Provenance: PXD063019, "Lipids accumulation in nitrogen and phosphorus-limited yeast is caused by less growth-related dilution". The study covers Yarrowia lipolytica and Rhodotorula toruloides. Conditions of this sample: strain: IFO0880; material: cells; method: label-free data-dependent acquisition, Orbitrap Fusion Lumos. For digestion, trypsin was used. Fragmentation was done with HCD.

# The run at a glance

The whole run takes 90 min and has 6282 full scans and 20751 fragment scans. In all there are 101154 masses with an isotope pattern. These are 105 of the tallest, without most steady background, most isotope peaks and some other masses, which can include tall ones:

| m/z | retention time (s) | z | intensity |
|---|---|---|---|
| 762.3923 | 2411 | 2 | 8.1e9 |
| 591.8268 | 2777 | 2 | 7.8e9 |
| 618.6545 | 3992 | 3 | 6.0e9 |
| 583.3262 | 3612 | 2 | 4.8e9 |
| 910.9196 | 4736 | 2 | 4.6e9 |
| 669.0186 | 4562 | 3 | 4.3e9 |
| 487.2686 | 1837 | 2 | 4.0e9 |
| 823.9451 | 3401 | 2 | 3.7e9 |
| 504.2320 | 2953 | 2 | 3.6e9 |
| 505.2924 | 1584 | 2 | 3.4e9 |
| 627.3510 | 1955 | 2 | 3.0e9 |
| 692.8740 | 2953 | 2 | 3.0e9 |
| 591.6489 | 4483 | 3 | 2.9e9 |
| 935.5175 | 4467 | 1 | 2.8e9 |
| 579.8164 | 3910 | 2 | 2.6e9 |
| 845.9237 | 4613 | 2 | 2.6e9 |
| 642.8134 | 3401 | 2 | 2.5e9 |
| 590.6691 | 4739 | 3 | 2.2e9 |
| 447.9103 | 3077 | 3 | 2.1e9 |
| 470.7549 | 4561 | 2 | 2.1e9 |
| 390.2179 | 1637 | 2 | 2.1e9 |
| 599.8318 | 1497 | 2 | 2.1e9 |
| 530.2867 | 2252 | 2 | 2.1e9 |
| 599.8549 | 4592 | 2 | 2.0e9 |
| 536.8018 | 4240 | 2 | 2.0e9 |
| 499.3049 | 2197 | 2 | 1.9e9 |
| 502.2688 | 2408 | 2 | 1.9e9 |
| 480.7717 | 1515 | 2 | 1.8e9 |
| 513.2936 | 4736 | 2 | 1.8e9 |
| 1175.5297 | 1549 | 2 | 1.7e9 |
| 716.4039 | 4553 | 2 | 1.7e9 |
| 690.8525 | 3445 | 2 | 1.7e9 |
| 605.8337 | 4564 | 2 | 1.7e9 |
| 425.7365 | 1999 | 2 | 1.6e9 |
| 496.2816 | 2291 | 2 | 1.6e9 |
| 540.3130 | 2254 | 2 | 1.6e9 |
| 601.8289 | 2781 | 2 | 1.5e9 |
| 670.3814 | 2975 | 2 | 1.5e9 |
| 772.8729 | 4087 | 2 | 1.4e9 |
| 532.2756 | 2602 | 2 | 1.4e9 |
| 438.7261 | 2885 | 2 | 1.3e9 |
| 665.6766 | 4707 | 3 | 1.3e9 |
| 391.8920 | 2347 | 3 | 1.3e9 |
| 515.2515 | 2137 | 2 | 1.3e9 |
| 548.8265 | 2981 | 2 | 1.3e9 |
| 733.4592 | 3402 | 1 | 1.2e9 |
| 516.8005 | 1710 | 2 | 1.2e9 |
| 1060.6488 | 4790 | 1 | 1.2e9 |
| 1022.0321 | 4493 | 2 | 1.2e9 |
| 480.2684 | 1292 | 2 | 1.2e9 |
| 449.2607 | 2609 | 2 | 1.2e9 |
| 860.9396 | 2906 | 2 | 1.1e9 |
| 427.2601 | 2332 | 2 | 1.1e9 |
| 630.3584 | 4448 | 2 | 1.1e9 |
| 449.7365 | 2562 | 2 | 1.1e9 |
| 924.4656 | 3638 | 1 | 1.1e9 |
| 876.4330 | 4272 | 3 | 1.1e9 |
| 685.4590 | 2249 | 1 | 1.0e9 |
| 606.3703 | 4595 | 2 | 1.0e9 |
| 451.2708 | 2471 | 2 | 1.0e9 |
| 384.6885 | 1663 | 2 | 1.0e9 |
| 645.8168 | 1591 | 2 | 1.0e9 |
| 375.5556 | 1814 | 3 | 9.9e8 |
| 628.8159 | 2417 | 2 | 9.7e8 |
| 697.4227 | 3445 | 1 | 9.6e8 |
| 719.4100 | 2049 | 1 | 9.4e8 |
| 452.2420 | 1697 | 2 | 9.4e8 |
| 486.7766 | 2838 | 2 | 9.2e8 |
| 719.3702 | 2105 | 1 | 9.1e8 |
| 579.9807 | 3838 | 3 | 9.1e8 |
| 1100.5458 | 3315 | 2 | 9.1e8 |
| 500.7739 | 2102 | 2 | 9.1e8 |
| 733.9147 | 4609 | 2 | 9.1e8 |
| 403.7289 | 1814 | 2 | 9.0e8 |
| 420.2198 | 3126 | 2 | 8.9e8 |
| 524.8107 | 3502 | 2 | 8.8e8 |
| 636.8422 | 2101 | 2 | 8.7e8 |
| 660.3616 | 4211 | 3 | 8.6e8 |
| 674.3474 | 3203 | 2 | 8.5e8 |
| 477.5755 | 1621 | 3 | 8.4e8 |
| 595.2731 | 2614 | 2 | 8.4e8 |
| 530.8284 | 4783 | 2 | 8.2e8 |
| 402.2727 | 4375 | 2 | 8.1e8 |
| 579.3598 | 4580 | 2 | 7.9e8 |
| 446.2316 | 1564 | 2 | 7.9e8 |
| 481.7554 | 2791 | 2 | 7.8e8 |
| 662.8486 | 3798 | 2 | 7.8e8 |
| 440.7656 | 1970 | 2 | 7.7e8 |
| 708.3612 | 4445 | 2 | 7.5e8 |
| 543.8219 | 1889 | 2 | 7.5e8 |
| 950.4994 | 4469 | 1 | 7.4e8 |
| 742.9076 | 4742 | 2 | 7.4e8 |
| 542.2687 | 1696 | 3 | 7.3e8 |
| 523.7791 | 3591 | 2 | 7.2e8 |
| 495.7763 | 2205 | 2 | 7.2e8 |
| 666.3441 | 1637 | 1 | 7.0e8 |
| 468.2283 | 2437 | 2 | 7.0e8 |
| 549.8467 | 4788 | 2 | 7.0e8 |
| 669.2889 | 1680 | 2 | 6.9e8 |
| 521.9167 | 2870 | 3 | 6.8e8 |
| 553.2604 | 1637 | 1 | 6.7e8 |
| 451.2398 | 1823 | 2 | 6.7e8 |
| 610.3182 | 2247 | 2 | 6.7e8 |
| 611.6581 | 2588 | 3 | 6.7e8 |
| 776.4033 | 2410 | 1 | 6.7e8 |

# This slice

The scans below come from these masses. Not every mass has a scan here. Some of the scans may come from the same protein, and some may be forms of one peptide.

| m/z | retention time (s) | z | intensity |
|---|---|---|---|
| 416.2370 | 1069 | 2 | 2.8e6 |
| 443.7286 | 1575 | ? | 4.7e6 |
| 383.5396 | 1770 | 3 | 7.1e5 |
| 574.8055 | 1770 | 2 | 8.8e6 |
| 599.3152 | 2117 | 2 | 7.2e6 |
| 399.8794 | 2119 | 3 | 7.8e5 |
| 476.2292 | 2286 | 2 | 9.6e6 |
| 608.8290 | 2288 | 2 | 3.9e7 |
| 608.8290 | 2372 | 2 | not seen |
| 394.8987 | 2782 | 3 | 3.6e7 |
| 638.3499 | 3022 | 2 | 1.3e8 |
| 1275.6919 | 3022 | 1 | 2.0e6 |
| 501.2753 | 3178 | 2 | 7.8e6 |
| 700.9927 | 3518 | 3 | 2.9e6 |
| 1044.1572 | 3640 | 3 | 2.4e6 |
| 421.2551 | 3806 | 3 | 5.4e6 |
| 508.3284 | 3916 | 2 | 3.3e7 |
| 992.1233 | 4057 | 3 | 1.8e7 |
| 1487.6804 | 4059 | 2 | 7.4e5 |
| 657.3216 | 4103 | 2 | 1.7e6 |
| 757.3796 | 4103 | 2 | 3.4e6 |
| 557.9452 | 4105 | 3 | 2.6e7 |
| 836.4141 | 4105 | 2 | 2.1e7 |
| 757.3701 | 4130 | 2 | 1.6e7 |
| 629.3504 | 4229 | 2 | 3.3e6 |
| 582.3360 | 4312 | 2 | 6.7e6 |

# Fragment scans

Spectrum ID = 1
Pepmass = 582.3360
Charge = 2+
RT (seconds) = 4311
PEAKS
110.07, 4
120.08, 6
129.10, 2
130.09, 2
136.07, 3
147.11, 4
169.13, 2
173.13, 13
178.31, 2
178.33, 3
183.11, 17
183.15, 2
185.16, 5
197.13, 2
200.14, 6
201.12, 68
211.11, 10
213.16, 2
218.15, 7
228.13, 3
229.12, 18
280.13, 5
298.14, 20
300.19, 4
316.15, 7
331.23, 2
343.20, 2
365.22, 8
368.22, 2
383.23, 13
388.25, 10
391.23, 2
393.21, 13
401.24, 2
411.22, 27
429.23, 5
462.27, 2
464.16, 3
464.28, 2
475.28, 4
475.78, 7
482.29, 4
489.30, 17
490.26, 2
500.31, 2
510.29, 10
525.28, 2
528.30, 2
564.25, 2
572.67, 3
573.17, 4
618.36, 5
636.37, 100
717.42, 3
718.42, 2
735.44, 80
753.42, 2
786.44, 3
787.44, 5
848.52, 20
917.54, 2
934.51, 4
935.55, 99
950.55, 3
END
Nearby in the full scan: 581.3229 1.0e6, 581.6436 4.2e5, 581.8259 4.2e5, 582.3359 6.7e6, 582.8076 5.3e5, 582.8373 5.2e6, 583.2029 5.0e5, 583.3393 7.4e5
Annotation: 120.08 is imm. F, 129.10 is y1-H2O, 130.09 is y1-NH3, 147.11 is y1, 185.16 is int(LV-CO), 200.14 is y2-H2O, 201.12 is a2, 211.11 is b2-H2O, 213.16 is int(LV), 218.15 is y2, 229.12 is b2, 298.14 is b3-H2O, 300.19 is int(VSL), 316.15 is b3, 331.23 is y3, 343.20 is int(TGLA), 368.22 is y7 2+, 388.25 is y4, 401.24 is a4, 411.22 is b4-H2O, 429.23 is b4, 489.30 is y5, 500.31 is a5, 510.29 is b5-H2O, 528.30 is b5, 618.36 is y6-H2O, 636.37 is y6, 717.42 is y7-H2O, 718.42 is y7-NH3, 735.44 is y7, 848.52 is y8, 917.54 is y9-H2O, 935.55 is y9
Possible sequences: {"EVSLVFTGLAK": "99%"}
Source protein: BY PROTMAP: gi|472586646|gb|EMS24165.1| arrestin/PY protein 1 [Rhodosporidium toruloides NP11] gi|647398058|emb|CDR41665.1| RHTO0S06e03994g1_1 [Rhodosporidium toruloides] (FGENESH: predicted gene_3.343, A0A0K3CFP9)

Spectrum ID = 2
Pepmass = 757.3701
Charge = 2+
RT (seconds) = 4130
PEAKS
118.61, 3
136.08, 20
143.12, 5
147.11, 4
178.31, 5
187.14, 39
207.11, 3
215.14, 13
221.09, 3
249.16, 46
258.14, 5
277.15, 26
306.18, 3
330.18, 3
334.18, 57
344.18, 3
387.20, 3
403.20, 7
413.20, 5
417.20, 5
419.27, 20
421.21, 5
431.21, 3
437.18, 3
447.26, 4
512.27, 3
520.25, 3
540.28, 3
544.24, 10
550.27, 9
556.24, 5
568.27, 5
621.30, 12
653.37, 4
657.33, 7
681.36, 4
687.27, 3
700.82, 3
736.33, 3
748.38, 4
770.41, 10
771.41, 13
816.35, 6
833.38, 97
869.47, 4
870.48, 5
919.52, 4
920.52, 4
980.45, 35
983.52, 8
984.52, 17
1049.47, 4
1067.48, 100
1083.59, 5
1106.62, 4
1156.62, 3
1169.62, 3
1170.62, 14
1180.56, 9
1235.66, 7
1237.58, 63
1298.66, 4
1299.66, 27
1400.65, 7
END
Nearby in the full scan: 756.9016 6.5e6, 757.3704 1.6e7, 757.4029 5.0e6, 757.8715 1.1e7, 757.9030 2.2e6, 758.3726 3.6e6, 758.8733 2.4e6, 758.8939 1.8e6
Annotation: 136.08 is imm. Y, 147.11 is y1, 221.09 is int(YG), 249.16 is a2, 258.14 is int(GIS), 277.15 is b2, 306.18 is a3, 334.18 is b3, 417.20 is y7 2+, 419.27 is a4, 421.21 is int(YGIS), 447.26 is b4, 520.25 is y4, 556.24 is int(PDTNQ), 621.30 is y5, 653.37 is a6, 681.36 is b6, 687.27 is int(PDTNQM), 700.82 is y12 2+, 736.33 is y6, 816.35 is y7-NH3, 833.38 is y7, 980.45 is y8, 1049.47 is y9-H2O, 1067.48 is y9, 1180.56 is y10, 1237.58 is y11, 1400.65 is y12
Possible sequences: {"IYGISFPDTNQMK": "99%"}
Source protein: Threonine--tRNA ligase, cytoplasmic (AAT19DRAFT_15848, A0A2T0A512)
Looks chimeric with: TIESVNVIISM(ox)YK (2+, m/z 756.90): 215.14 is b2, 344.18 is b3, 431.21 is b4, 544.24 is y4, 657.33 is y5, 770.41 is y6, 983.52 is y8, 1169.62 is y10, 1298.66 is y11

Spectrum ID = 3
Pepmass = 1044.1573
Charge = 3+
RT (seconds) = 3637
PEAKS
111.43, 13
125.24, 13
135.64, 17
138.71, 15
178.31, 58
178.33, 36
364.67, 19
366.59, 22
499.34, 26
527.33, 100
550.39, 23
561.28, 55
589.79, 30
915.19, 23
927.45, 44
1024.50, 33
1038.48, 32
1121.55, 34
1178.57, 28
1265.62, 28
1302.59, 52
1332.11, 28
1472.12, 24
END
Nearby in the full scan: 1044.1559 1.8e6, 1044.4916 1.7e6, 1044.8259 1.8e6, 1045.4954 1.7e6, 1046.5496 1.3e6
Annotation: 527.33 is b5, 561.28 is y11 2+, 589.79 is y12 2+, 927.45 is y9, 1024.50 is y10, 1038.48 is precursor-NH3 3+, 1121.55 is y11, 1178.57 is y12, 1265.62 is y13, 1302.59 is y24 2+
Possible sequences: {"RASVIPPYMMNDFSQQSGPPPPGGHYSGR": "60%"}
Source protein: BY PROTMAP: gi|472582131|gb|EMS19833.1| COPII-coated vesicle protein SurF4/Erv29 [Rhodosporidium toruloides NP11] gi|647394276|emb|CDR35504.1| RHTO0S01e00826g1_1 [Rhodosporidium toruloides] (FGENESH: predicted gene_10.316, A0A0K3CKY0), if the peptide is right

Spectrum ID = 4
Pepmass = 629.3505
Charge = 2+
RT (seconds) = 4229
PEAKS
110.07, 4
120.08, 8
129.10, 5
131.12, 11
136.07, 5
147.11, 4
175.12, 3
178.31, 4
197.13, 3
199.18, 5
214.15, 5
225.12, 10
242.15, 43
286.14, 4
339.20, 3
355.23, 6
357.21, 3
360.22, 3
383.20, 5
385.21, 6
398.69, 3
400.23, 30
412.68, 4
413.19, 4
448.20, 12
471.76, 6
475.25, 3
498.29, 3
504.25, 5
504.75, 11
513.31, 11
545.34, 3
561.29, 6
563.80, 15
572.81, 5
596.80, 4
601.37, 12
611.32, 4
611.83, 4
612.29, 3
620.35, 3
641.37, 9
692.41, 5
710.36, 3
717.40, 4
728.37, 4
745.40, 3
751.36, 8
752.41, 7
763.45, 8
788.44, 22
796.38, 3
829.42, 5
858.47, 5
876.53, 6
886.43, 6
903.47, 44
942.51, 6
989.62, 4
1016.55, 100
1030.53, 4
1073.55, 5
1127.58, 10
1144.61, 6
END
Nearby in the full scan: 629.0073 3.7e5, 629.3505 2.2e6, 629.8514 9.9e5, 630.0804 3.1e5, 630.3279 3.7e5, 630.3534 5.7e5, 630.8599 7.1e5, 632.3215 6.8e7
Annotation: 120.08 is imm. F, 175.12 is y1, 214.15 is a2, 225.12 is b2-NH3, 242.15 is b2, 339.20 is int(QLP), 355.23 is b3, 383.20 is y3-NH3, 400.23 is y3, 513.31 is y4, 563.80 is y9-H2O 2+, 572.81 is y9 2+, 620.35 is precursor-H2O 2+, 641.37 is y5, 728.37 is b6-NH3, 788.44 is y6, 858.47 is b7, 886.43 is y7-NH3, 903.47 is y7, 1016.55 is y8, 1127.58 is y9-NH3, 1144.61 is y9
Possible sequences: {"IQLDFQLPQR": "99%"}
Source protein: Threonine--tRNA ligase, cytoplasmic (AAT19DRAFT_15848, A0A2T0A512)

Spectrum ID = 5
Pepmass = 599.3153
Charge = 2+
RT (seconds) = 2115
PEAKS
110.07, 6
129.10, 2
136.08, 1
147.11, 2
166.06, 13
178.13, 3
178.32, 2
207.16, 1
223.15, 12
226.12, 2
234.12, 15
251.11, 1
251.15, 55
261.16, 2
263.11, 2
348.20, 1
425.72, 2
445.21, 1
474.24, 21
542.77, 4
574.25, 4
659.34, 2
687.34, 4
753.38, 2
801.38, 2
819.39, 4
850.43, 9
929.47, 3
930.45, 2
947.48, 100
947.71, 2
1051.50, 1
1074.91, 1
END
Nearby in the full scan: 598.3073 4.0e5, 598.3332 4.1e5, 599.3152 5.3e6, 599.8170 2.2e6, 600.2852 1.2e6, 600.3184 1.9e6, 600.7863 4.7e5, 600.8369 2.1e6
Annotation: 110.07 is imm. H, 129.10 is y1-H2O, 136.08 is imm. Y, 147.11 is y1, 223.15 is a2, 251.15 is b2, 261.16 is y2, 348.20 is b3, 425.72 is y7 2+, 445.21 is int(PPSY), 474.24 is y8 2+, 542.77 is y9 2+, 574.25 is int(PPSYE), 687.34 is int(PPSYEL), 753.38 is y6, 850.43 is y7, 929.47 is y8-H2O, 930.45 is y8-NH3, 947.48 is y8
Possible sequences: {"LHPPSYELNK": "99%"}
Source protein: RHTO0S05e06942g1_1 (RHTO0S_05e06942g, A0A061AU94)

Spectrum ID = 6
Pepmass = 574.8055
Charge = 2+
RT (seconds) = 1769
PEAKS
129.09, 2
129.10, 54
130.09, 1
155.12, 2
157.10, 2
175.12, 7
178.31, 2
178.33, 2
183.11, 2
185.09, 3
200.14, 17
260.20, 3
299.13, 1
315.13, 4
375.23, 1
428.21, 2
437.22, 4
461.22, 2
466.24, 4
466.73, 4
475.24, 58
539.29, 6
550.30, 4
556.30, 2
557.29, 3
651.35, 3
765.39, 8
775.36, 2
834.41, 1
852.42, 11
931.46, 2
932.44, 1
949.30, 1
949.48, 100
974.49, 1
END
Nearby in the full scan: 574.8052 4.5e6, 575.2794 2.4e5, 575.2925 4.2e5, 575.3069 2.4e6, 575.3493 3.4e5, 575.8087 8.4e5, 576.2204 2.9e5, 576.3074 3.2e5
Annotation: 157.10 is int(PS-CO), 175.12 is y1, 183.11 is b2-NH3, 185.09 is int(PS), 200.14 is b2, 299.13 is int(PSN), 437.22 is y3, 466.24 is y8-H2O 2+, 466.73 is y8-NH3 2+, 475.24 is y8 2+, 539.29 is y9 2+, 550.30 is y4, 651.35 is y5, 765.39 is y6, 834.41 is y7-H2O, 852.42 is y7, 931.46 is y8-H2O, 932.44 is y8-NH3, 949.48 is y8, 974.49 is b9
Possible sequences: {"AKPSNTIFDR": "99%"}
Source protein: Exocyst complex component Sec10-domain containing protein (AAT19DRAFT_13923, A0A2T0AA71)

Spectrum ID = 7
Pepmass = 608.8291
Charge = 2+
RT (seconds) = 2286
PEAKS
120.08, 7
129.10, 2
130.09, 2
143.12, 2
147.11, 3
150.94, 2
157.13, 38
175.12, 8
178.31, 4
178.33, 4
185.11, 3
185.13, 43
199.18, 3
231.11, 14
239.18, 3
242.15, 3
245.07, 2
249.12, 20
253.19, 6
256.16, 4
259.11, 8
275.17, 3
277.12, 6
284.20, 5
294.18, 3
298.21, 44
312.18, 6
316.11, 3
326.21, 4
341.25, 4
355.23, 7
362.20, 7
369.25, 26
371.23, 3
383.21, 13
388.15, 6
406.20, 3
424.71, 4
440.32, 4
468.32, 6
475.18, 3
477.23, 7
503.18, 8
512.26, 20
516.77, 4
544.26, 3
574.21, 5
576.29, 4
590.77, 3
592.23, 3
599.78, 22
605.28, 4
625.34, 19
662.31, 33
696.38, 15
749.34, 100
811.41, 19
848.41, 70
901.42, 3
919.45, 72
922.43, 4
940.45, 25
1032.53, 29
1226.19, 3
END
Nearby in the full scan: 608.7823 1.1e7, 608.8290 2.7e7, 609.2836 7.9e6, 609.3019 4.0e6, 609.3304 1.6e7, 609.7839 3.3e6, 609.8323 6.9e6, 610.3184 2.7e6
Annotation: 129.10 is y1-H2O, 130.09 is y1-NH3, 147.11 is y1, 157.13 is a2, 185.13 is b2, 275.17 is y2, 284.20 is int(LAV), 298.21 is b3, 341.25 is a4, 362.20 is y3, 369.25 is b4, 371.23 is int(LAVS), 424.71 is y8 2+, 440.32 is a5, 468.32 is b5, 477.23 is y4, 516.77 is y10 2+, 605.28 is y5, 662.31 is y6, 749.34 is y7, 848.41 is y8, 919.45 is y9, 1032.53 is y10
Possible sequences: {"ALLAVSGQDSQK": "99%"}
Source protein: Aminomethyltransferase (Rt10032_c09g3886, A0A511KHL1)
Looks chimeric with: EFEDALEAHR (2+, m/z 608.78): 175.12 is y1, 277.12 is b2, 312.18 is y2, 383.21 is y3, 512.26 is y4, 592.23 is b5, 625.34 is y5, 696.38 is y6, 811.41 is y7, 940.45 is y8

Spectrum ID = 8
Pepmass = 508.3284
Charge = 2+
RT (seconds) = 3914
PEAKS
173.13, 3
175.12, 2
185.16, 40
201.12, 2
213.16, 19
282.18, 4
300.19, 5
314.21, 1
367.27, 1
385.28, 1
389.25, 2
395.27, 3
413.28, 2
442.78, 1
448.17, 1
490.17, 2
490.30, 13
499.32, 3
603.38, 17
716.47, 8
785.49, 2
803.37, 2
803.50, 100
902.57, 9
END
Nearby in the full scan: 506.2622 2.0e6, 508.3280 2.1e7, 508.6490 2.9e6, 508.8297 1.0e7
Annotation: 173.13 is int(SL-CO), 175.12 is y1, 185.16 is a2, 201.12 is int(SL), 213.16 is b2, 282.18 is b3-H2O, 300.19 is b3, 314.21 is int(SLI), 385.28 is a4, 389.25 is y3, 395.27 is b4-H2O, 413.28 is b4, 442.78 is y8-H2O 2+, 490.30 is y4, 499.32 is precursor-H2O 2+, 603.38 is y5, 716.47 is y6, 785.49 is y7-H2O, 803.50 is y7, 902.57 is y8
Possible sequences: {"IVSLITTIR": "99%"}
Source protein: BY PROTMAP: gi|472586646|gb|EMS24165.1| arrestin/PY protein 1 [Rhodosporidium toruloides NP11] gi|647398058|emb|CDR41665.1| RHTO0S06e03994g1_1 [Rhodosporidium toruloides] (FGENESH: predicted gene_3.343, A0A0K3CFP9)

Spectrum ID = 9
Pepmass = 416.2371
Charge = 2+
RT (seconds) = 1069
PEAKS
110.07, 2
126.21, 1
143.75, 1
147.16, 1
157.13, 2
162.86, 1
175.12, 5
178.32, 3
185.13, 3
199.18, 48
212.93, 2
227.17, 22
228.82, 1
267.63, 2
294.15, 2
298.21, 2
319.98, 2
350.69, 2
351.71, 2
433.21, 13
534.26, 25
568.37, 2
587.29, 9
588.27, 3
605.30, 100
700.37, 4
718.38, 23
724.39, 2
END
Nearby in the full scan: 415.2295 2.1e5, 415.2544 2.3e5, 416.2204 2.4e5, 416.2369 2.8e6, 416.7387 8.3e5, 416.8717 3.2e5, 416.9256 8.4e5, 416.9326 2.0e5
Annotation: 157.13 is int(LA-CO), 175.12 is y1, 185.13 is int(LA), 199.18 is a2, 227.17 is b2, 267.63 is y5 2+, 294.15 is y6-H2O 2+, 298.21 is b3, 350.69 is y7-H2O 2+, 433.21 is y4, 534.26 is y5, 587.29 is y6-H2O, 588.27 is y6-NH3, 605.30 is y6, 700.37 is y7-H2O, 718.38 is y7
Possible sequences: {"ILATGSNR": "95%"}
Source protein: WD40-repeat-containing domain protein (AAT19DRAFT_11894, A0A2S9ZVW7)

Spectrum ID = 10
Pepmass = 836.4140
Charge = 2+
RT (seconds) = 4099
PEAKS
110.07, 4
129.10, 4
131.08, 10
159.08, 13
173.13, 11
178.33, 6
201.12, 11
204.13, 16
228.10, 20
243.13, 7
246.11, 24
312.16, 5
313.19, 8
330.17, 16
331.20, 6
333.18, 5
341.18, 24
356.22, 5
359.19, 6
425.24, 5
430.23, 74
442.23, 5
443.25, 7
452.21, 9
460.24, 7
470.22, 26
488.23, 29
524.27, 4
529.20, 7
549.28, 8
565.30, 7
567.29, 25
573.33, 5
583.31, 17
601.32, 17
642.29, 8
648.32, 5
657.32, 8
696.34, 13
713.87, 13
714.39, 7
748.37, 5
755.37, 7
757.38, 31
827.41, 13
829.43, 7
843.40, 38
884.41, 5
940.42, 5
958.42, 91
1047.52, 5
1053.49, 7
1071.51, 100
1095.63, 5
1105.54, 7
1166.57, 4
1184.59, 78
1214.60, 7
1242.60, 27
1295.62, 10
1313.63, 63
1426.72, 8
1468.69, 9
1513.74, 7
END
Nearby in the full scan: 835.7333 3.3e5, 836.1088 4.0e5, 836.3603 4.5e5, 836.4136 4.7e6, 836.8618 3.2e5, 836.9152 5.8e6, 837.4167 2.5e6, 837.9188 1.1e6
Annotation: 110.07 is imm. H, 129.10 is y1-H2O, 131.08 is a2, 159.08 is b2, 173.13 is int(SL-CO), 201.12 is int(SL), 204.13 is y2, 228.10 is b3-H2O, 243.13 is int(LE), 246.11 is b3, 312.16 is int(SLE-H2O), 330.17 is int(SLE), 331.20 is a4, 333.18 is y3, 341.18 is b4-H2O, 356.22 is int(LEL), 359.19 is b4, 430.23 is y4, 443.25 is int(SLEL), 460.24 is a5, 470.22 is b5-H2O, 488.23 is b5, 529.20 is int(DFEH), 549.28 is y5-H2O, 567.29 is y5, 583.31 is b6-H2O, 601.32 is b6, 648.32 is y11-H2O 2+, 657.32 is y11 2+, 696.34 is y6, 713.87 is y12 2+, 748.37 is y13-H2O 2+, 757.38 is y13 2+, 827.41 is precursor-H2O 2+, 829.43 is b8, 843.40 is y7, 940.42 is y8-H2O, 958.42 is y8, 1053.49 is y9-H2O, 1071.51 is y9, 1105.54 is b10, 1166.57 is y10-H2O, 1184.59 is y10, 1214.60 is a11, 1242.60 is b11, 1295.62 is y11-H2O, 1313.63 is y11, 1426.72 is y12, 1468.69 is b13, 1513.74 is y13
Possible sequences: {"SASLELLDFEHPEGK": "99%"}
Source protein: Threonine--tRNA ligase, cytoplasmic (AAT19DRAFT_15848, A0A2T0A512)

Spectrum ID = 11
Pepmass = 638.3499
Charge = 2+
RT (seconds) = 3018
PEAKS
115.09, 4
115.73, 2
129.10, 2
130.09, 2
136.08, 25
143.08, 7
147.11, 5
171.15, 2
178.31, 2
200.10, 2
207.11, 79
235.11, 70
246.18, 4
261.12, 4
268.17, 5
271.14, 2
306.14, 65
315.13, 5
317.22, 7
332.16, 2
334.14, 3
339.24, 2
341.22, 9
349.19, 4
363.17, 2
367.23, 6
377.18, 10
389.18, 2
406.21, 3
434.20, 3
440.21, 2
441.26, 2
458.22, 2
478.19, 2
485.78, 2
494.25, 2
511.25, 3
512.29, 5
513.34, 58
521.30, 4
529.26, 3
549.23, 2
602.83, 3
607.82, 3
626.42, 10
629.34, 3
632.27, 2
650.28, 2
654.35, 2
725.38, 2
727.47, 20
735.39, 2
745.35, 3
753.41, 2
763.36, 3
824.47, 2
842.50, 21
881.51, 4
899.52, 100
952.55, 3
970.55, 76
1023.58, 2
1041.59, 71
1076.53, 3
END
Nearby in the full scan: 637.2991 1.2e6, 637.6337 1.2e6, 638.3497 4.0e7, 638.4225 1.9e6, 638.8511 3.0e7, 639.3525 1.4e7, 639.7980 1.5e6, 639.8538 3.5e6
Annotation: 115.09 is int(AA-CO), 129.10 is y1-H2O, 130.09 is y1-NH3, 136.08 is imm. Y, 143.08 is int(AA), 147.11 is y1, 200.10 is int(AAG), 207.11 is a2, 235.11 is b2, 246.18 is y2, 268.17 is int(PVA), 306.14 is b3, 315.13 is int(AAGD), 317.22 is y3, 349.19 is a4, 363.17 is int(YAAG), 367.23 is int(PVAV), 377.18 is b4, 406.21 is a5, 434.20 is b5, 441.26 is y9-H2O 2+, 485.78 is y10 2+, 512.29 is y11-H2O 2+, 513.34 is y5, 521.30 is y11 2+, 549.23 is b6, 602.83 is y12 2+, 626.42 is y6, 629.34 is precursor-H2O 2+, 632.27 is b7-H2O, 650.28 is b7, 727.47 is y7, 745.35 is b8-H2O, 763.36 is b8, 842.50 is y8, 881.51 is y9-H2O, 899.52 is y9, 952.55 is y10-H2O, 970.55 is y10, 1023.58 is y11-H2O, 1041.59 is y11
Possible sequences: {"AYAAGDTIPVAVK": "99%"}
Source protein: BY PROTMAP: gi|472586646|gb|EMS24165.1| arrestin/PY protein 1 [Rhodosporidium toruloides NP11] gi|647398058|emb|CDR41665.1| RHTO0S06e03994g1_1 [Rhodosporidium toruloides] (FGENESH: predicted gene_3.343, A0A0K3CFP9)

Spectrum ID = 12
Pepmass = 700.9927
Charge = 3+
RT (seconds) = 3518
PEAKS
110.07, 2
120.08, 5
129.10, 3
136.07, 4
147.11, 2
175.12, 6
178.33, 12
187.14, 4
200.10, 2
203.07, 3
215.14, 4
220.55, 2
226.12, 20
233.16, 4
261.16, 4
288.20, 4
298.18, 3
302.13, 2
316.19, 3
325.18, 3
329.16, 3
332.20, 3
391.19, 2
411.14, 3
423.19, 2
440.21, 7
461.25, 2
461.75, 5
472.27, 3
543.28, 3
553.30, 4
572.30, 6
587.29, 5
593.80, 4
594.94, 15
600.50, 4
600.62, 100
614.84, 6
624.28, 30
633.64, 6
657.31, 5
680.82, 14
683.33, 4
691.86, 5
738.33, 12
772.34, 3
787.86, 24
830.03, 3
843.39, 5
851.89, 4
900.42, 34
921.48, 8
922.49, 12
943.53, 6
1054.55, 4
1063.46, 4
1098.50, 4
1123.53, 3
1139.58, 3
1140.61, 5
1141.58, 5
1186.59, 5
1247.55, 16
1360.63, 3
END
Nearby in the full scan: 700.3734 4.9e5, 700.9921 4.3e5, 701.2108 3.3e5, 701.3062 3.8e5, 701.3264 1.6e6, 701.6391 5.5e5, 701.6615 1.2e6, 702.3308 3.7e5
Annotation: 110.07 is imm. H, 136.07 is imm. Y, 175.12 is y1, 203.07 is b2, 298.18 is int(LPS), 302.13 is b3, 325.18 is int(VPQ), 329.16 is y5 2+, 440.21 is int(DVPQ), 553.30 is int(PQVDL), 600.62 is y15 3+, 624.28 is y10 2+, 633.64 is y16 3+, 657.31 is y5, 680.82 is y11 2+, 738.33 is y12 2+, 772.34 is y6, 787.86 is y13 2+, 843.39 is y14-NH3 2+, 851.89 is y14 2+, 900.42 is y15 2+, 1063.46 is y8, 1247.55 is y10, 1360.63 is y11
Possible sequences: {"SDVPQVDLPSYQDHVMDR": "99%"}
Source protein: BY PROTMAP: gi|472586646|gb|EMS24165.1| arrestin/PY protein 1 [Rhodosporidium toruloides NP11] gi|647398058|emb|CDR41665.1| RHTO0S06e03994g1_1 [Rhodosporidium toruloides] (FGENESH: predicted gene_3.343, A0A0K3CFP9)

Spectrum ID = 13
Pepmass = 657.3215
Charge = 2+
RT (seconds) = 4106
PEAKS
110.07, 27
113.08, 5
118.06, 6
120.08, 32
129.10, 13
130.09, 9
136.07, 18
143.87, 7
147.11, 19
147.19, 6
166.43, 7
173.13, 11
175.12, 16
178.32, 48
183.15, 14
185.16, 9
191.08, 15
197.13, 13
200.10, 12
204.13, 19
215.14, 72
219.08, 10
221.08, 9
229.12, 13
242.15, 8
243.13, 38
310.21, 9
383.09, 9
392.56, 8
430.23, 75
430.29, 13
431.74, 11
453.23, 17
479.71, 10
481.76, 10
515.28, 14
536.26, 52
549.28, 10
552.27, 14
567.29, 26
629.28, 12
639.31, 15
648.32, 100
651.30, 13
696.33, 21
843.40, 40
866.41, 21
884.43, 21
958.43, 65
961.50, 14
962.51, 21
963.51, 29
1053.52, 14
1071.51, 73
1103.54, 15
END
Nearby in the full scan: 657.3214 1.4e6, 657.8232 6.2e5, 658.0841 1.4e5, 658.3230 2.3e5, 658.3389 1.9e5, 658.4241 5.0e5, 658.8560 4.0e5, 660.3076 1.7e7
Against scan 10, the neutral mass is about 358.18 Da lighter. Recurring here: that scan's y2, y4, y5, y6, y7, y8 and y9. Moved by the same mass: that scan's b6 to 243.13 (b2 here), b11 to 884.43 (b7 here).
Annotation: 110.07 is imm. H, 120.08 is imm. F, 129.10 is y1-H2O, 130.09 is y1-NH3, 147.11 is y1, 204.13 is y2, 215.14 is a2, 229.12 is int(LD), 243.13 is b2, 430.23 is y4, 453.23 is b4-H2O, 479.71 is y8 2+, 536.26 is y9 2+, 549.28 is y5-H2O, 567.29 is y5, 648.32 is precursor-H2O 2+, 696.33 is y6, 843.40 is y7, 866.41 is b7-H2O, 884.43 is b7, 958.43 is y8, 1071.51 is y9
Possible sequences: {"ELLDFEHPEGK": "99%"}
Source protein: Threonine--tRNA ligase, cytoplasmic (AAT19DRAFT_15848, A0A2T0A512)

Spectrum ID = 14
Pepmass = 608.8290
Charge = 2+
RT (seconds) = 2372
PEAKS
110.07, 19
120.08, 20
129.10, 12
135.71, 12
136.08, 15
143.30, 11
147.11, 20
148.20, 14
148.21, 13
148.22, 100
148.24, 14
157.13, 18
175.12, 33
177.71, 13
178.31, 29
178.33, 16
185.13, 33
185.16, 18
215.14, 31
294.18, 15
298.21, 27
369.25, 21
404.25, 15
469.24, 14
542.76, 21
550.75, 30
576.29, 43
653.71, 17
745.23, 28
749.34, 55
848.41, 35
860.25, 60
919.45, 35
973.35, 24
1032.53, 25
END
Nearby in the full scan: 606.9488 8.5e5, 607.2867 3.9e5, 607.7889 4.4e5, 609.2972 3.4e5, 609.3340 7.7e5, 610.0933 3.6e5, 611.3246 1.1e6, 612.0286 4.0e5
Same precursor as scan 7. Recurring here: that scan's b2, b3, b4, y1, y7, y8, y9 and y10.
Annotation: 129.10 is y1-H2O, 147.11 is y1, 157.13 is a2, 185.13 is b2, 298.21 is b3, 369.25 is b4, 749.34 is y7, 848.41 is y8, 919.45 is y9, 1032.53 is y10
Possible sequences: {"ALLAVSGQDSQK": "90%"}
Source protein: Aminomethyltransferase (Rt10032_c09g3886, A0A511KHL1)

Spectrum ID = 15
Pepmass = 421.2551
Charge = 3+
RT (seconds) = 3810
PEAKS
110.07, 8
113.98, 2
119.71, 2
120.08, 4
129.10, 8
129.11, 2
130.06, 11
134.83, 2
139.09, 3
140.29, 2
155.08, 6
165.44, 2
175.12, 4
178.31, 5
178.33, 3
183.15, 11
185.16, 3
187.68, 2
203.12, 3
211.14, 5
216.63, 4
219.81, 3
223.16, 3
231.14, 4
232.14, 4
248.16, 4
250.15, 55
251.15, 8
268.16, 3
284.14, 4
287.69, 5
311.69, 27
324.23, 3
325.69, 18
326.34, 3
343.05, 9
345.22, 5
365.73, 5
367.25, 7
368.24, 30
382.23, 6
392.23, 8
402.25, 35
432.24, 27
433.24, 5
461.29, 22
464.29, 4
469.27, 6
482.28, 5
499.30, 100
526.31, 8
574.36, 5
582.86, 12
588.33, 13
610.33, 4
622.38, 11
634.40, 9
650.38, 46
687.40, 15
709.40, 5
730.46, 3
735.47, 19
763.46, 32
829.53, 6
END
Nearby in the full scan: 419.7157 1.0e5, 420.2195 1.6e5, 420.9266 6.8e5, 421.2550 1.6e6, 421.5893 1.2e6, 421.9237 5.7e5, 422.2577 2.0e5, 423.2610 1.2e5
Annotation: 155.08 is int(PG), 175.12 is y1, 183.15 is a2, 211.14 is b2, 232.14 is y2, 250.15 is y5 2+, 284.14 is int(PW), 325.69 is b5 2+, 345.22 is y3, 367.25 is b3, 382.23 is b6 2+, 402.25 is y4, 464.29 is b4, 482.28 is y5-NH3, 499.30 is y5, 526.31 is y9 2+, 582.86 is y10 2+, 622.38 is a5, 650.38 is b5, 735.47 is a6, 763.46 is b6
Possible sequences: {"PIRPWLPGIGR": "99%"}
Source protein: BY PROTMAP: gi|472582131|gb|EMS19833.1| COPII-coated vesicle protein SurF4/Erv29 [Rhodosporidium toruloides NP11] gi|647394276|emb|CDR35504.1| RHTO0S01e00826g1_1 [Rhodosporidium toruloides] (FGENESH: predicted gene_10.316, A0A0K3CKY0)

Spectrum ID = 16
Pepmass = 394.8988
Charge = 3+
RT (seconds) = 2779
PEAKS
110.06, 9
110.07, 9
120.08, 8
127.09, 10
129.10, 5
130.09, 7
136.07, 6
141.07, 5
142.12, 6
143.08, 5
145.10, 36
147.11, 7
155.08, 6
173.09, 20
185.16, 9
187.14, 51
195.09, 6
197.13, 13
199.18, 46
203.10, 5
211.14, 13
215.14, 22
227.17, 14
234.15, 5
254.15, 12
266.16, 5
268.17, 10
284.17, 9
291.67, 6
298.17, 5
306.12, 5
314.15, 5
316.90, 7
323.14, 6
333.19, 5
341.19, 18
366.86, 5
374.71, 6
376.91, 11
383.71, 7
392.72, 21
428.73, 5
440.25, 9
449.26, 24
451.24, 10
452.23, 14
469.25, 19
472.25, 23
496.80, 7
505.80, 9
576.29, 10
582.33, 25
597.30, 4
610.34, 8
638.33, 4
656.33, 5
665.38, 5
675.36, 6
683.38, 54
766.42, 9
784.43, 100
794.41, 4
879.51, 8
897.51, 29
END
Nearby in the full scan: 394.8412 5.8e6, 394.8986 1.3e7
Annotation: 110.07 is imm. H, 129.10 is y1-H2O, 130.09 is y1-NH3, 145.10 is a2, 147.11 is y1, 155.08 is b2-H2O, 173.09 is b2, 187.14 is int(TL-CO), 195.09 is int(GH), 197.13 is int(TL-H2O), 199.18 is int(LL-CO), 203.10 is int(TT), 215.14 is int(TL), 227.17 is int(LL), 266.16 is y2-H2O, 268.17 is b3-H2O, 284.17 is y2, 291.67 is y5 2+, 323.14 is int(QGH), 333.19 is y6-H2O 2+, 341.19 is y3, 383.71 is y7-H2O 2+, 392.72 is y7 2+, 440.25 is y8-H2O 2+, 449.26 is y8 2+, 451.24 is y4-H2O, 452.23 is y4-NH3, 469.25 is y4, 496.80 is y9-H2O 2+, 505.80 is y9 2+, 582.33 is y5, 665.38 is y6-H2O, 683.38 is y6, 766.42 is y7-H2O, 784.43 is y7, 879.51 is y8-H2O, 897.51 is y8
Possible sequences: {"ATLLTTLQGHK": "99%"}
Source protein: WD40-repeat-containing domain protein (AAT19DRAFT_11894, A0A2S9ZVW7)

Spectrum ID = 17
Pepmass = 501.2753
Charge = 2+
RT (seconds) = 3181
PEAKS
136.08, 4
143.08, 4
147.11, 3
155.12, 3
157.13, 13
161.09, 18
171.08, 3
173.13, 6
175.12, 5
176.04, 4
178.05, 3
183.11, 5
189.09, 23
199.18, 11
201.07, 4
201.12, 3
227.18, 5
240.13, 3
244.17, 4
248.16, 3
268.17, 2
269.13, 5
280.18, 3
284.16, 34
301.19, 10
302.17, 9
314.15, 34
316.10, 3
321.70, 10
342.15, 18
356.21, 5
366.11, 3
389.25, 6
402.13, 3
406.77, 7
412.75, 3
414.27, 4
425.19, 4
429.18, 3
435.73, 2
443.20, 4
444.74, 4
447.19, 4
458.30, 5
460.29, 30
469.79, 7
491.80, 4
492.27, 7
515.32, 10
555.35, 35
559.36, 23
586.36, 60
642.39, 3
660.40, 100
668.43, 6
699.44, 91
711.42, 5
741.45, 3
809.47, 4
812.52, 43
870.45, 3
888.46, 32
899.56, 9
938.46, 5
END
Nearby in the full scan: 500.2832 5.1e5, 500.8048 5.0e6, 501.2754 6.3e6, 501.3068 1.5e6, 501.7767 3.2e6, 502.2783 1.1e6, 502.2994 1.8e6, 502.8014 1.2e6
Annotation: 175.12 is y1, 280.18 is y5 2+, 314.15 is a2, 321.70 is y6-H2O 2+, 342.15 is b2, 389.25 is y3, 425.19 is b3-H2O, 429.18 is int(C(nem)TV), 435.73 is y7-H2O 2+, 443.20 is b3, 444.74 is y7 2+, 460.29 is y4, 492.27 is precursor-H2O 2+, 559.36 is y5, 642.39 is y6-H2O, 660.40 is y6, 870.45 is y7-H2O, 888.46 is y7
Possible sequences: {"LC(nem)TVATLR": "99%"}
Source protein: Albumin (ALB, P02768, Homo sapiens), a common contaminant

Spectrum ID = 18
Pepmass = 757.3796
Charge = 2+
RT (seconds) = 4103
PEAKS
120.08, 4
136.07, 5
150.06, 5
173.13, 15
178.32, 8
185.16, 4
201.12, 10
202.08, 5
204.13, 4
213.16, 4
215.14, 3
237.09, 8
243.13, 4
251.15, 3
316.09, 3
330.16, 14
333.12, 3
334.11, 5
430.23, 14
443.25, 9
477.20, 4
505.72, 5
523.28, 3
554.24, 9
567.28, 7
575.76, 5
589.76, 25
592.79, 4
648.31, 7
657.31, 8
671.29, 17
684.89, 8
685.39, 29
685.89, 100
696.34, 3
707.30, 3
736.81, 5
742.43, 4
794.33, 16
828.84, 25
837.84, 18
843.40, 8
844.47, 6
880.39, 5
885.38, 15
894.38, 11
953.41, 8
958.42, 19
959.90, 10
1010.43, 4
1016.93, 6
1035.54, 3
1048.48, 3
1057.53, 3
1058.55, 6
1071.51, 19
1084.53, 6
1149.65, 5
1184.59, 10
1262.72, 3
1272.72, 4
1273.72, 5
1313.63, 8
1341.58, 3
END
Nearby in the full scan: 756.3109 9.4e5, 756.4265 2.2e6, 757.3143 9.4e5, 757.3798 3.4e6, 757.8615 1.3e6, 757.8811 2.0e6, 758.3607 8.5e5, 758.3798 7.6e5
Compared with scan 10, this peptide measures about 158.07 Da lighter. The peaks in common include that scan's y2, y4, y5, y7, y8, y9, y10 and y11. Shifted by that mass: that scan's b4 to 201.12 (b2 here), b5 to 330.16 (b3 here), b6 to 443.25 (b4 here), b11 to 1084.53 (b9 here).
Annotation: 120.08 is imm. F, 173.13 is a2, 201.12 is b2, 204.13 is y2, 330.16 is b3, 430.23 is y4, 443.25 is b4, 567.28 is y5, 592.79 is y10 2+, 648.31 is y11-H2O 2+, 843.40 is y7, 958.42 is y8, 1071.51 is y9, 1084.53 is b9, 1184.59 is y10, 1313.63 is y11
Possible sequences: {"SLELLDFEHPEGK": "99%"}
Source protein: Threonine--tRNA ligase, cytoplasmic (AAT19DRAFT_15848, A0A2T0A512)

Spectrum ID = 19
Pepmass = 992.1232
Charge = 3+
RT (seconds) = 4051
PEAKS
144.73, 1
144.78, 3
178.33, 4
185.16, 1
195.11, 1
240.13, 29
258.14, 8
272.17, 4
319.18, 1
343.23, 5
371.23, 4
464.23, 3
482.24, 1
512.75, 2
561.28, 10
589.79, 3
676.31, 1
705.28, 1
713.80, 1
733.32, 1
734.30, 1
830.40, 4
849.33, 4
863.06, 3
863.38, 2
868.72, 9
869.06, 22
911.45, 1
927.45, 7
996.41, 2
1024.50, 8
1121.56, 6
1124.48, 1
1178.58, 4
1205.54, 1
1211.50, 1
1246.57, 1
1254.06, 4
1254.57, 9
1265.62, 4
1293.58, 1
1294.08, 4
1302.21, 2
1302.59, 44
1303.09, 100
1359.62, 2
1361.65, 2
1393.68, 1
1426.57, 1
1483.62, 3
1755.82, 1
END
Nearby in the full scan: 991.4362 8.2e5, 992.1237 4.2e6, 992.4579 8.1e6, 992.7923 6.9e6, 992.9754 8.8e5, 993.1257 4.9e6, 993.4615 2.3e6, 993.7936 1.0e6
Annotation: 195.11 is int(PP), 240.13 is b3-H2O, 258.14 is b3, 319.18 is y3, 343.23 is a4, 371.23 is b4, 464.23 is y9 2+, 482.24 is y4, 512.75 is y10 2+, 561.28 is y11 2+, 589.79 is y12 2+, 676.31 is y6, 734.30 is int(PPYMMN), 830.40 is y8, 927.45 is y9, 1024.50 is y10, 1121.56 is y11, 1178.58 is y12, 1205.54 is y22 2+, 1254.06 is y23 2+, 1254.57 is y23 2+ iso1, 1265.62 is y13, 1293.58 is y24-H2O 2+, 1294.08 is y24-NH3 2+, 1302.59 is y24 2+, 1303.09 is y24 2+ iso1, 1393.68 is y14, 1755.82 is y17
Possible sequences: {"ASVIPPYMMNDFSQQSGPPPPGGHYSGR": "99%"}
Source protein: BY PROTMAP: gi|472582131|gb|EMS19833.1| COPII-coated vesicle protein SurF4/Erv29 [Rhodosporidium toruloides NP11] gi|647394276|emb|CDR35504.1| RHTO0S01e00826g1_1 [Rhodosporidium toruloides] (FGENESH: predicted gene_10.316, A0A0K3CKY0)

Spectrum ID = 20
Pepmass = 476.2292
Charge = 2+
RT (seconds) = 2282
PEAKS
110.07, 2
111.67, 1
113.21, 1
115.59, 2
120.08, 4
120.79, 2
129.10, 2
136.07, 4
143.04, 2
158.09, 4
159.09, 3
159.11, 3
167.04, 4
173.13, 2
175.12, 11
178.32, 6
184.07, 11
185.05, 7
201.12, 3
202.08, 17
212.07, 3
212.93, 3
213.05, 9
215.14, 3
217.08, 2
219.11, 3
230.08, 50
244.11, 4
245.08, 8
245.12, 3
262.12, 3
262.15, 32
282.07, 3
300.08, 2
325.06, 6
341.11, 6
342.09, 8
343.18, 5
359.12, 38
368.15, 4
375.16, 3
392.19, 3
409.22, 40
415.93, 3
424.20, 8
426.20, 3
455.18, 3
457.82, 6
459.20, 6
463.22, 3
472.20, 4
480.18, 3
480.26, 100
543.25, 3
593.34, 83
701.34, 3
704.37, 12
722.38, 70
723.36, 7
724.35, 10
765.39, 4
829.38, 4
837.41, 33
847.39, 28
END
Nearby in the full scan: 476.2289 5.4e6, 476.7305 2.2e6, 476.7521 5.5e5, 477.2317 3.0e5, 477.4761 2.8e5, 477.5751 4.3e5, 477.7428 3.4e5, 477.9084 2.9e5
Annotation: 120.08 is imm. F, 158.09 is y1-NH3, 175.12 is y1, 202.08 is a2, 212.07 is b2-H2O, 213.05 is b2-NH3, 217.08 is int(DE-CO), 219.11 is int(AF), 230.08 is b2, 245.08 is int(DE), 245.12 is y2-NH3, 262.15 is y2, 341.11 is b3-H2O, 342.09 is b3-NH3, 359.12 is b3, 392.19 is y3-NH3, 409.22 is y3, 455.18 is b4-NH3, 463.22 is y4-NH3, 472.20 is b4, 480.26 is y4, 593.34 is y5, 704.37 is y6-H2O, 722.38 is y6, 837.41 is y7
Possible sequences: {"NDELAFSR": "99%"}
Source protein: Exocyst complex component Sec10-domain containing protein (AAT19DRAFT_13923, A0A2T0AA71)

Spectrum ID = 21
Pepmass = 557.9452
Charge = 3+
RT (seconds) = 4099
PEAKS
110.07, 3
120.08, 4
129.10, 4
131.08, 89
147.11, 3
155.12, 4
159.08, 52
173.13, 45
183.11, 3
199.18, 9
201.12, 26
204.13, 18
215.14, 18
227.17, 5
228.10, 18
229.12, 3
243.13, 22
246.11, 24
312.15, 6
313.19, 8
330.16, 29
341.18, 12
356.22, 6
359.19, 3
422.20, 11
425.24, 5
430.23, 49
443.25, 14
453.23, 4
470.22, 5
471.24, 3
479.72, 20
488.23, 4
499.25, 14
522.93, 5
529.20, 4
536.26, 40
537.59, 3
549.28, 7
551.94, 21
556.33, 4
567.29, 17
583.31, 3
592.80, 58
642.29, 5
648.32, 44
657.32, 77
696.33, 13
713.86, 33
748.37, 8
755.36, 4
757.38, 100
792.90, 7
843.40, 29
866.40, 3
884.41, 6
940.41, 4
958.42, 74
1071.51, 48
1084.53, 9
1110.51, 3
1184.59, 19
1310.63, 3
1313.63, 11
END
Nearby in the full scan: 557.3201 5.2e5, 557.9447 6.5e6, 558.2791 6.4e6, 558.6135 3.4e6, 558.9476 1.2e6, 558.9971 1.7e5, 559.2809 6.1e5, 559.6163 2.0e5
The same neutral mass as scan 10, in a different charge state and at about the same time. Shared peaks include that scan's y7, y8, y9, y10, y11, y11 2+, y12 2+ and y13 2+.
Annotation: 110.07 is imm. H, 120.08 is imm. F, 129.10 is y1-H2O, 131.08 is a2, 147.11 is y1, 159.08 is b2, 173.13 is int(SL-CO), 183.11 is int(SL-H2O), 199.18 is int(LL-CO), 201.12 is int(SL), 204.13 is y2, 215.14 is int(LE-CO), 227.17 is int(LL), 228.10 is b3-H2O, 229.12 is int(LD), 243.13 is int(LE), 246.11 is b3, 312.15 is int(SLE-H2O), 330.16 is int(SLE), 341.18 is b4-H2O, 356.22 is int(LEL), 359.19 is b4, 422.20 is y7 2+, 430.23 is y4, 443.25 is int(SLEL), 470.22 is b5-H2O, 471.24 is int(ELLD), 479.72 is y8 2+, 488.23 is b5, 529.20 is int(DFEH), 536.26 is y9 2+, 549.28 is y5-H2O, 551.94 is precursor-H2O 3+, 567.29 is y5, 583.31 is b6-H2O, 592.80 is y10 2+, 648.32 is y11-H2O 2+, 657.32 is y11 2+, 696.33 is y6, 713.86 is y12 2+, 748.37 is y13-H2O 2+, 757.38 is y13 2+, 792.90 is y14 2+, 843.40 is y7, 940.41 is y8-H2O, 958.42 is y8, 1071.51 is y9, 1184.59 is y10, 1313.63 is y11
Possible sequences: {"SASLELLDFEHPEGK": "99%"}
Source protein: Threonine--tRNA ligase, cytoplasmic (AAT19DRAFT_15848, A0A2T0A512)

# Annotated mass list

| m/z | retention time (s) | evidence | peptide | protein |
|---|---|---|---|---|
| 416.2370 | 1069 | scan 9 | ILATGSNR | WD40-repeat-containing domain protein (A0A2S9ZVW7) |
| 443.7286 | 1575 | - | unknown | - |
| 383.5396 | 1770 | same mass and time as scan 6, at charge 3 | AKPSNTIFDR | Exocyst complex component Sec10-domain containing protein (A0A2T0AA71) |
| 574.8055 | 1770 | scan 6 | AKPSNTIFDR | Exocyst complex component Sec10-domain containing protein (A0A2T0AA71) |
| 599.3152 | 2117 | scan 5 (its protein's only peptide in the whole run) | LHPPSYELNK | RHTO0S05e06942g1_1 (A0A061AU94) (rests on one peptide) |
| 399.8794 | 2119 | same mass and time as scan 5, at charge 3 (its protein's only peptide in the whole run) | LHPPSYELNK | RHTO0S05e06942g1_1 (A0A061AU94) (rests on one peptide) |
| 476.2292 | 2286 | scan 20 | NDELAFSR | Exocyst complex component Sec10-domain containing protein (A0A2T0AA71) |
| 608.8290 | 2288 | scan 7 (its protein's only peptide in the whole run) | ALLAVSGQDSQK | Aminomethyltransferase (A0A511KHL1) (rests on one peptide) |
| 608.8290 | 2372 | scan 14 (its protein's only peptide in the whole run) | ALLAVSGQDSQK | Aminomethyltransferase (A0A511KHL1) (rests on one peptide) |
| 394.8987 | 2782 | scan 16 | ATLLTTLQGHK | WD40-repeat-containing domain protein (A0A2S9ZVW7) |
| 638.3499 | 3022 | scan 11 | AYAAGDTIPVAVK | BY PROTMAP: gi|472586646|gb|EMS24165.1| arrestin/PY protein 1 [Rhodosporidium toruloides NP11] gi|647398058|emb|CDR41665.1| RHTO0S06e03994g1_1 [Rhodosporidium toruloides] (A0A0K3CFP9) |
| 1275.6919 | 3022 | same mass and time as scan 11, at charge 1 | AYAAGDTIPVAVK | BY PROTMAP: gi|472586646|gb|EMS24165.1| arrestin/PY protein 1 [Rhodosporidium toruloides NP11] gi|647398058|emb|CDR41665.1| RHTO0S06e03994g1_1 [Rhodosporidium toruloides] (A0A0K3CFP9) |
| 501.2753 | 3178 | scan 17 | LC(nem)TVATLR | ALB of Homo sapiens, a contaminant |
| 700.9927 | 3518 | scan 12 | SDVPQVDLPSYQDHVMDR | BY PROTMAP: gi|472586646|gb|EMS24165.1| arrestin/PY protein 1 [Rhodosporidium toruloides NP11] gi|647398058|emb|CDR41665.1| RHTO0S06e03994g1_1 [Rhodosporidium toruloides] (A0A0K3CFP9) |
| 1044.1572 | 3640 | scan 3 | RASVIPPYMMNDFSQQSGPPPPGGHYSGR (uncertain) | BY PROTMAP: gi|472582131|gb|EMS19833.1| COPII-coated vesicle protein SurF4/Erv29 [Rhodosporidium toruloides NP11] gi|647394276|emb|CDR35504.1| RHTO0S01e00826g1_1 [Rhodosporidium toruloides] (A0A0K3CKY0), if the peptide is right |
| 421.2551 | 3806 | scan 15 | PIRPWLPGIGR | BY PROTMAP: gi|472582131|gb|EMS19833.1| COPII-coated vesicle protein SurF4/Erv29 [Rhodosporidium toruloides NP11] gi|647394276|emb|CDR35504.1| RHTO0S01e00826g1_1 [Rhodosporidium toruloides] (A0A0K3CKY0) |
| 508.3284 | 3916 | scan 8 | IVSLITTIR | BY PROTMAP: gi|472586646|gb|EMS24165.1| arrestin/PY protein 1 [Rhodosporidium toruloides NP11] gi|647398058|emb|CDR41665.1| RHTO0S06e03994g1_1 [Rhodosporidium toruloides] (A0A0K3CFP9) |
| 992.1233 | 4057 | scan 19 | ASVIPPYMMNDFSQQSGPPPPGGHYSGR | BY PROTMAP: gi|472582131|gb|EMS19833.1| COPII-coated vesicle protein SurF4/Erv29 [Rhodosporidium toruloides NP11] gi|647394276|emb|CDR35504.1| RHTO0S01e00826g1_1 [Rhodosporidium toruloides] (A0A0K3CKY0) |
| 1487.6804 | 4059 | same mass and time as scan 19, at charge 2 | ASVIPPYMMNDFSQQSGPPPPGGHYSGR | BY PROTMAP: gi|472582131|gb|EMS19833.1| COPII-coated vesicle protein SurF4/Erv29 [Rhodosporidium toruloides NP11] gi|647394276|emb|CDR35504.1| RHTO0S01e00826g1_1 [Rhodosporidium toruloides] (A0A0K3CKY0) |
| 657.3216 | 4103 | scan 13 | ELLDFEHPEGK | Threonine--tRNA ligase, cytoplasmic (A0A2T0A512) |
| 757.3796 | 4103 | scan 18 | SLELLDFEHPEGK | Threonine--tRNA ligase, cytoplasmic (A0A2T0A512) |
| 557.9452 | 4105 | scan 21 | SASLELLDFEHPEGK | Threonine--tRNA ligase, cytoplasmic (A0A2T0A512) |
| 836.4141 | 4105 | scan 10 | SASLELLDFEHPEGK | Threonine--tRNA ligase, cytoplasmic (A0A2T0A512) |
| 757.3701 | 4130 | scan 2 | IYGISFPDTNQMK | Threonine--tRNA ligase, cytoplasmic (A0A2T0A512) |
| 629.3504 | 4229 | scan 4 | IQLDFQLPQR | Threonine--tRNA ligase, cytoplasmic (A0A2T0A512) |
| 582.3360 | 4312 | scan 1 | EVSLVFTGLAK | BY PROTMAP: gi|472586646|gb|EMS24165.1| arrestin/PY protein 1 [Rhodosporidium toruloides NP11] gi|647398058|emb|CDR41665.1| RHTO0S06e03994g1_1 [Rhodosporidium toruloides] (A0A0K3CFP9) |

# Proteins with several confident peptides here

- Scans 1, 8, 11 and 12: 4 peptides of BY PROTMAP: gi|472586646|gb|EMS24165.1| arrestin/PY protein 1 [Rhodosporidium toruloides NP11] gi|647398058|emb|CDR41665.1| RHTO0S06e03994g1_1 [Rhodosporidium toruloides] (FGENESH: predicted gene_3.343, A0A0K3CFP9). These scans cover residues 49-59, 194-206, 216-224 and 440-457 of its 915 residues.
- Scans 2, 4, 10, 13, 18 and 21: 5 peptides of Threonine--tRNA ligase, cytoplasmic (AAT19DRAFT_15848, A0A2T0A512). These scans cover residues 182-196, 345-357 and 610-619 of its 781 residues.
- Scans 6 and 20: 2 peptides of Exocyst complex component Sec10-domain containing protein (AAT19DRAFT_13923, A0A2T0AA71). These scans cover residues 495-504 and 735-742 of its 1071 residues.
- Scans 9 and 16: 2 peptides of WD40-repeat-containing domain protein (AAT19DRAFT_11894, A0A2S9ZVW7). These scans cover residues 362-369 and 582-592 of its 669 residues.
- Scans 15 and 19: 2 peptides of BY PROTMAP: gi|472582131|gb|EMS19833.1| COPII-coated vesicle protein SurF4/Erv29 [Rhodosporidium toruloides NP11] gi|647394276|emb|CDR35504.1| RHTO0S01e00826g1_1 [Rhodosporidium toruloides] (FGENESH: predicted gene_10.316, A0A0K3CKY0). These scans cover residues 41-68 and 124-134 of its 375 residues. Scan 3 may belong here too.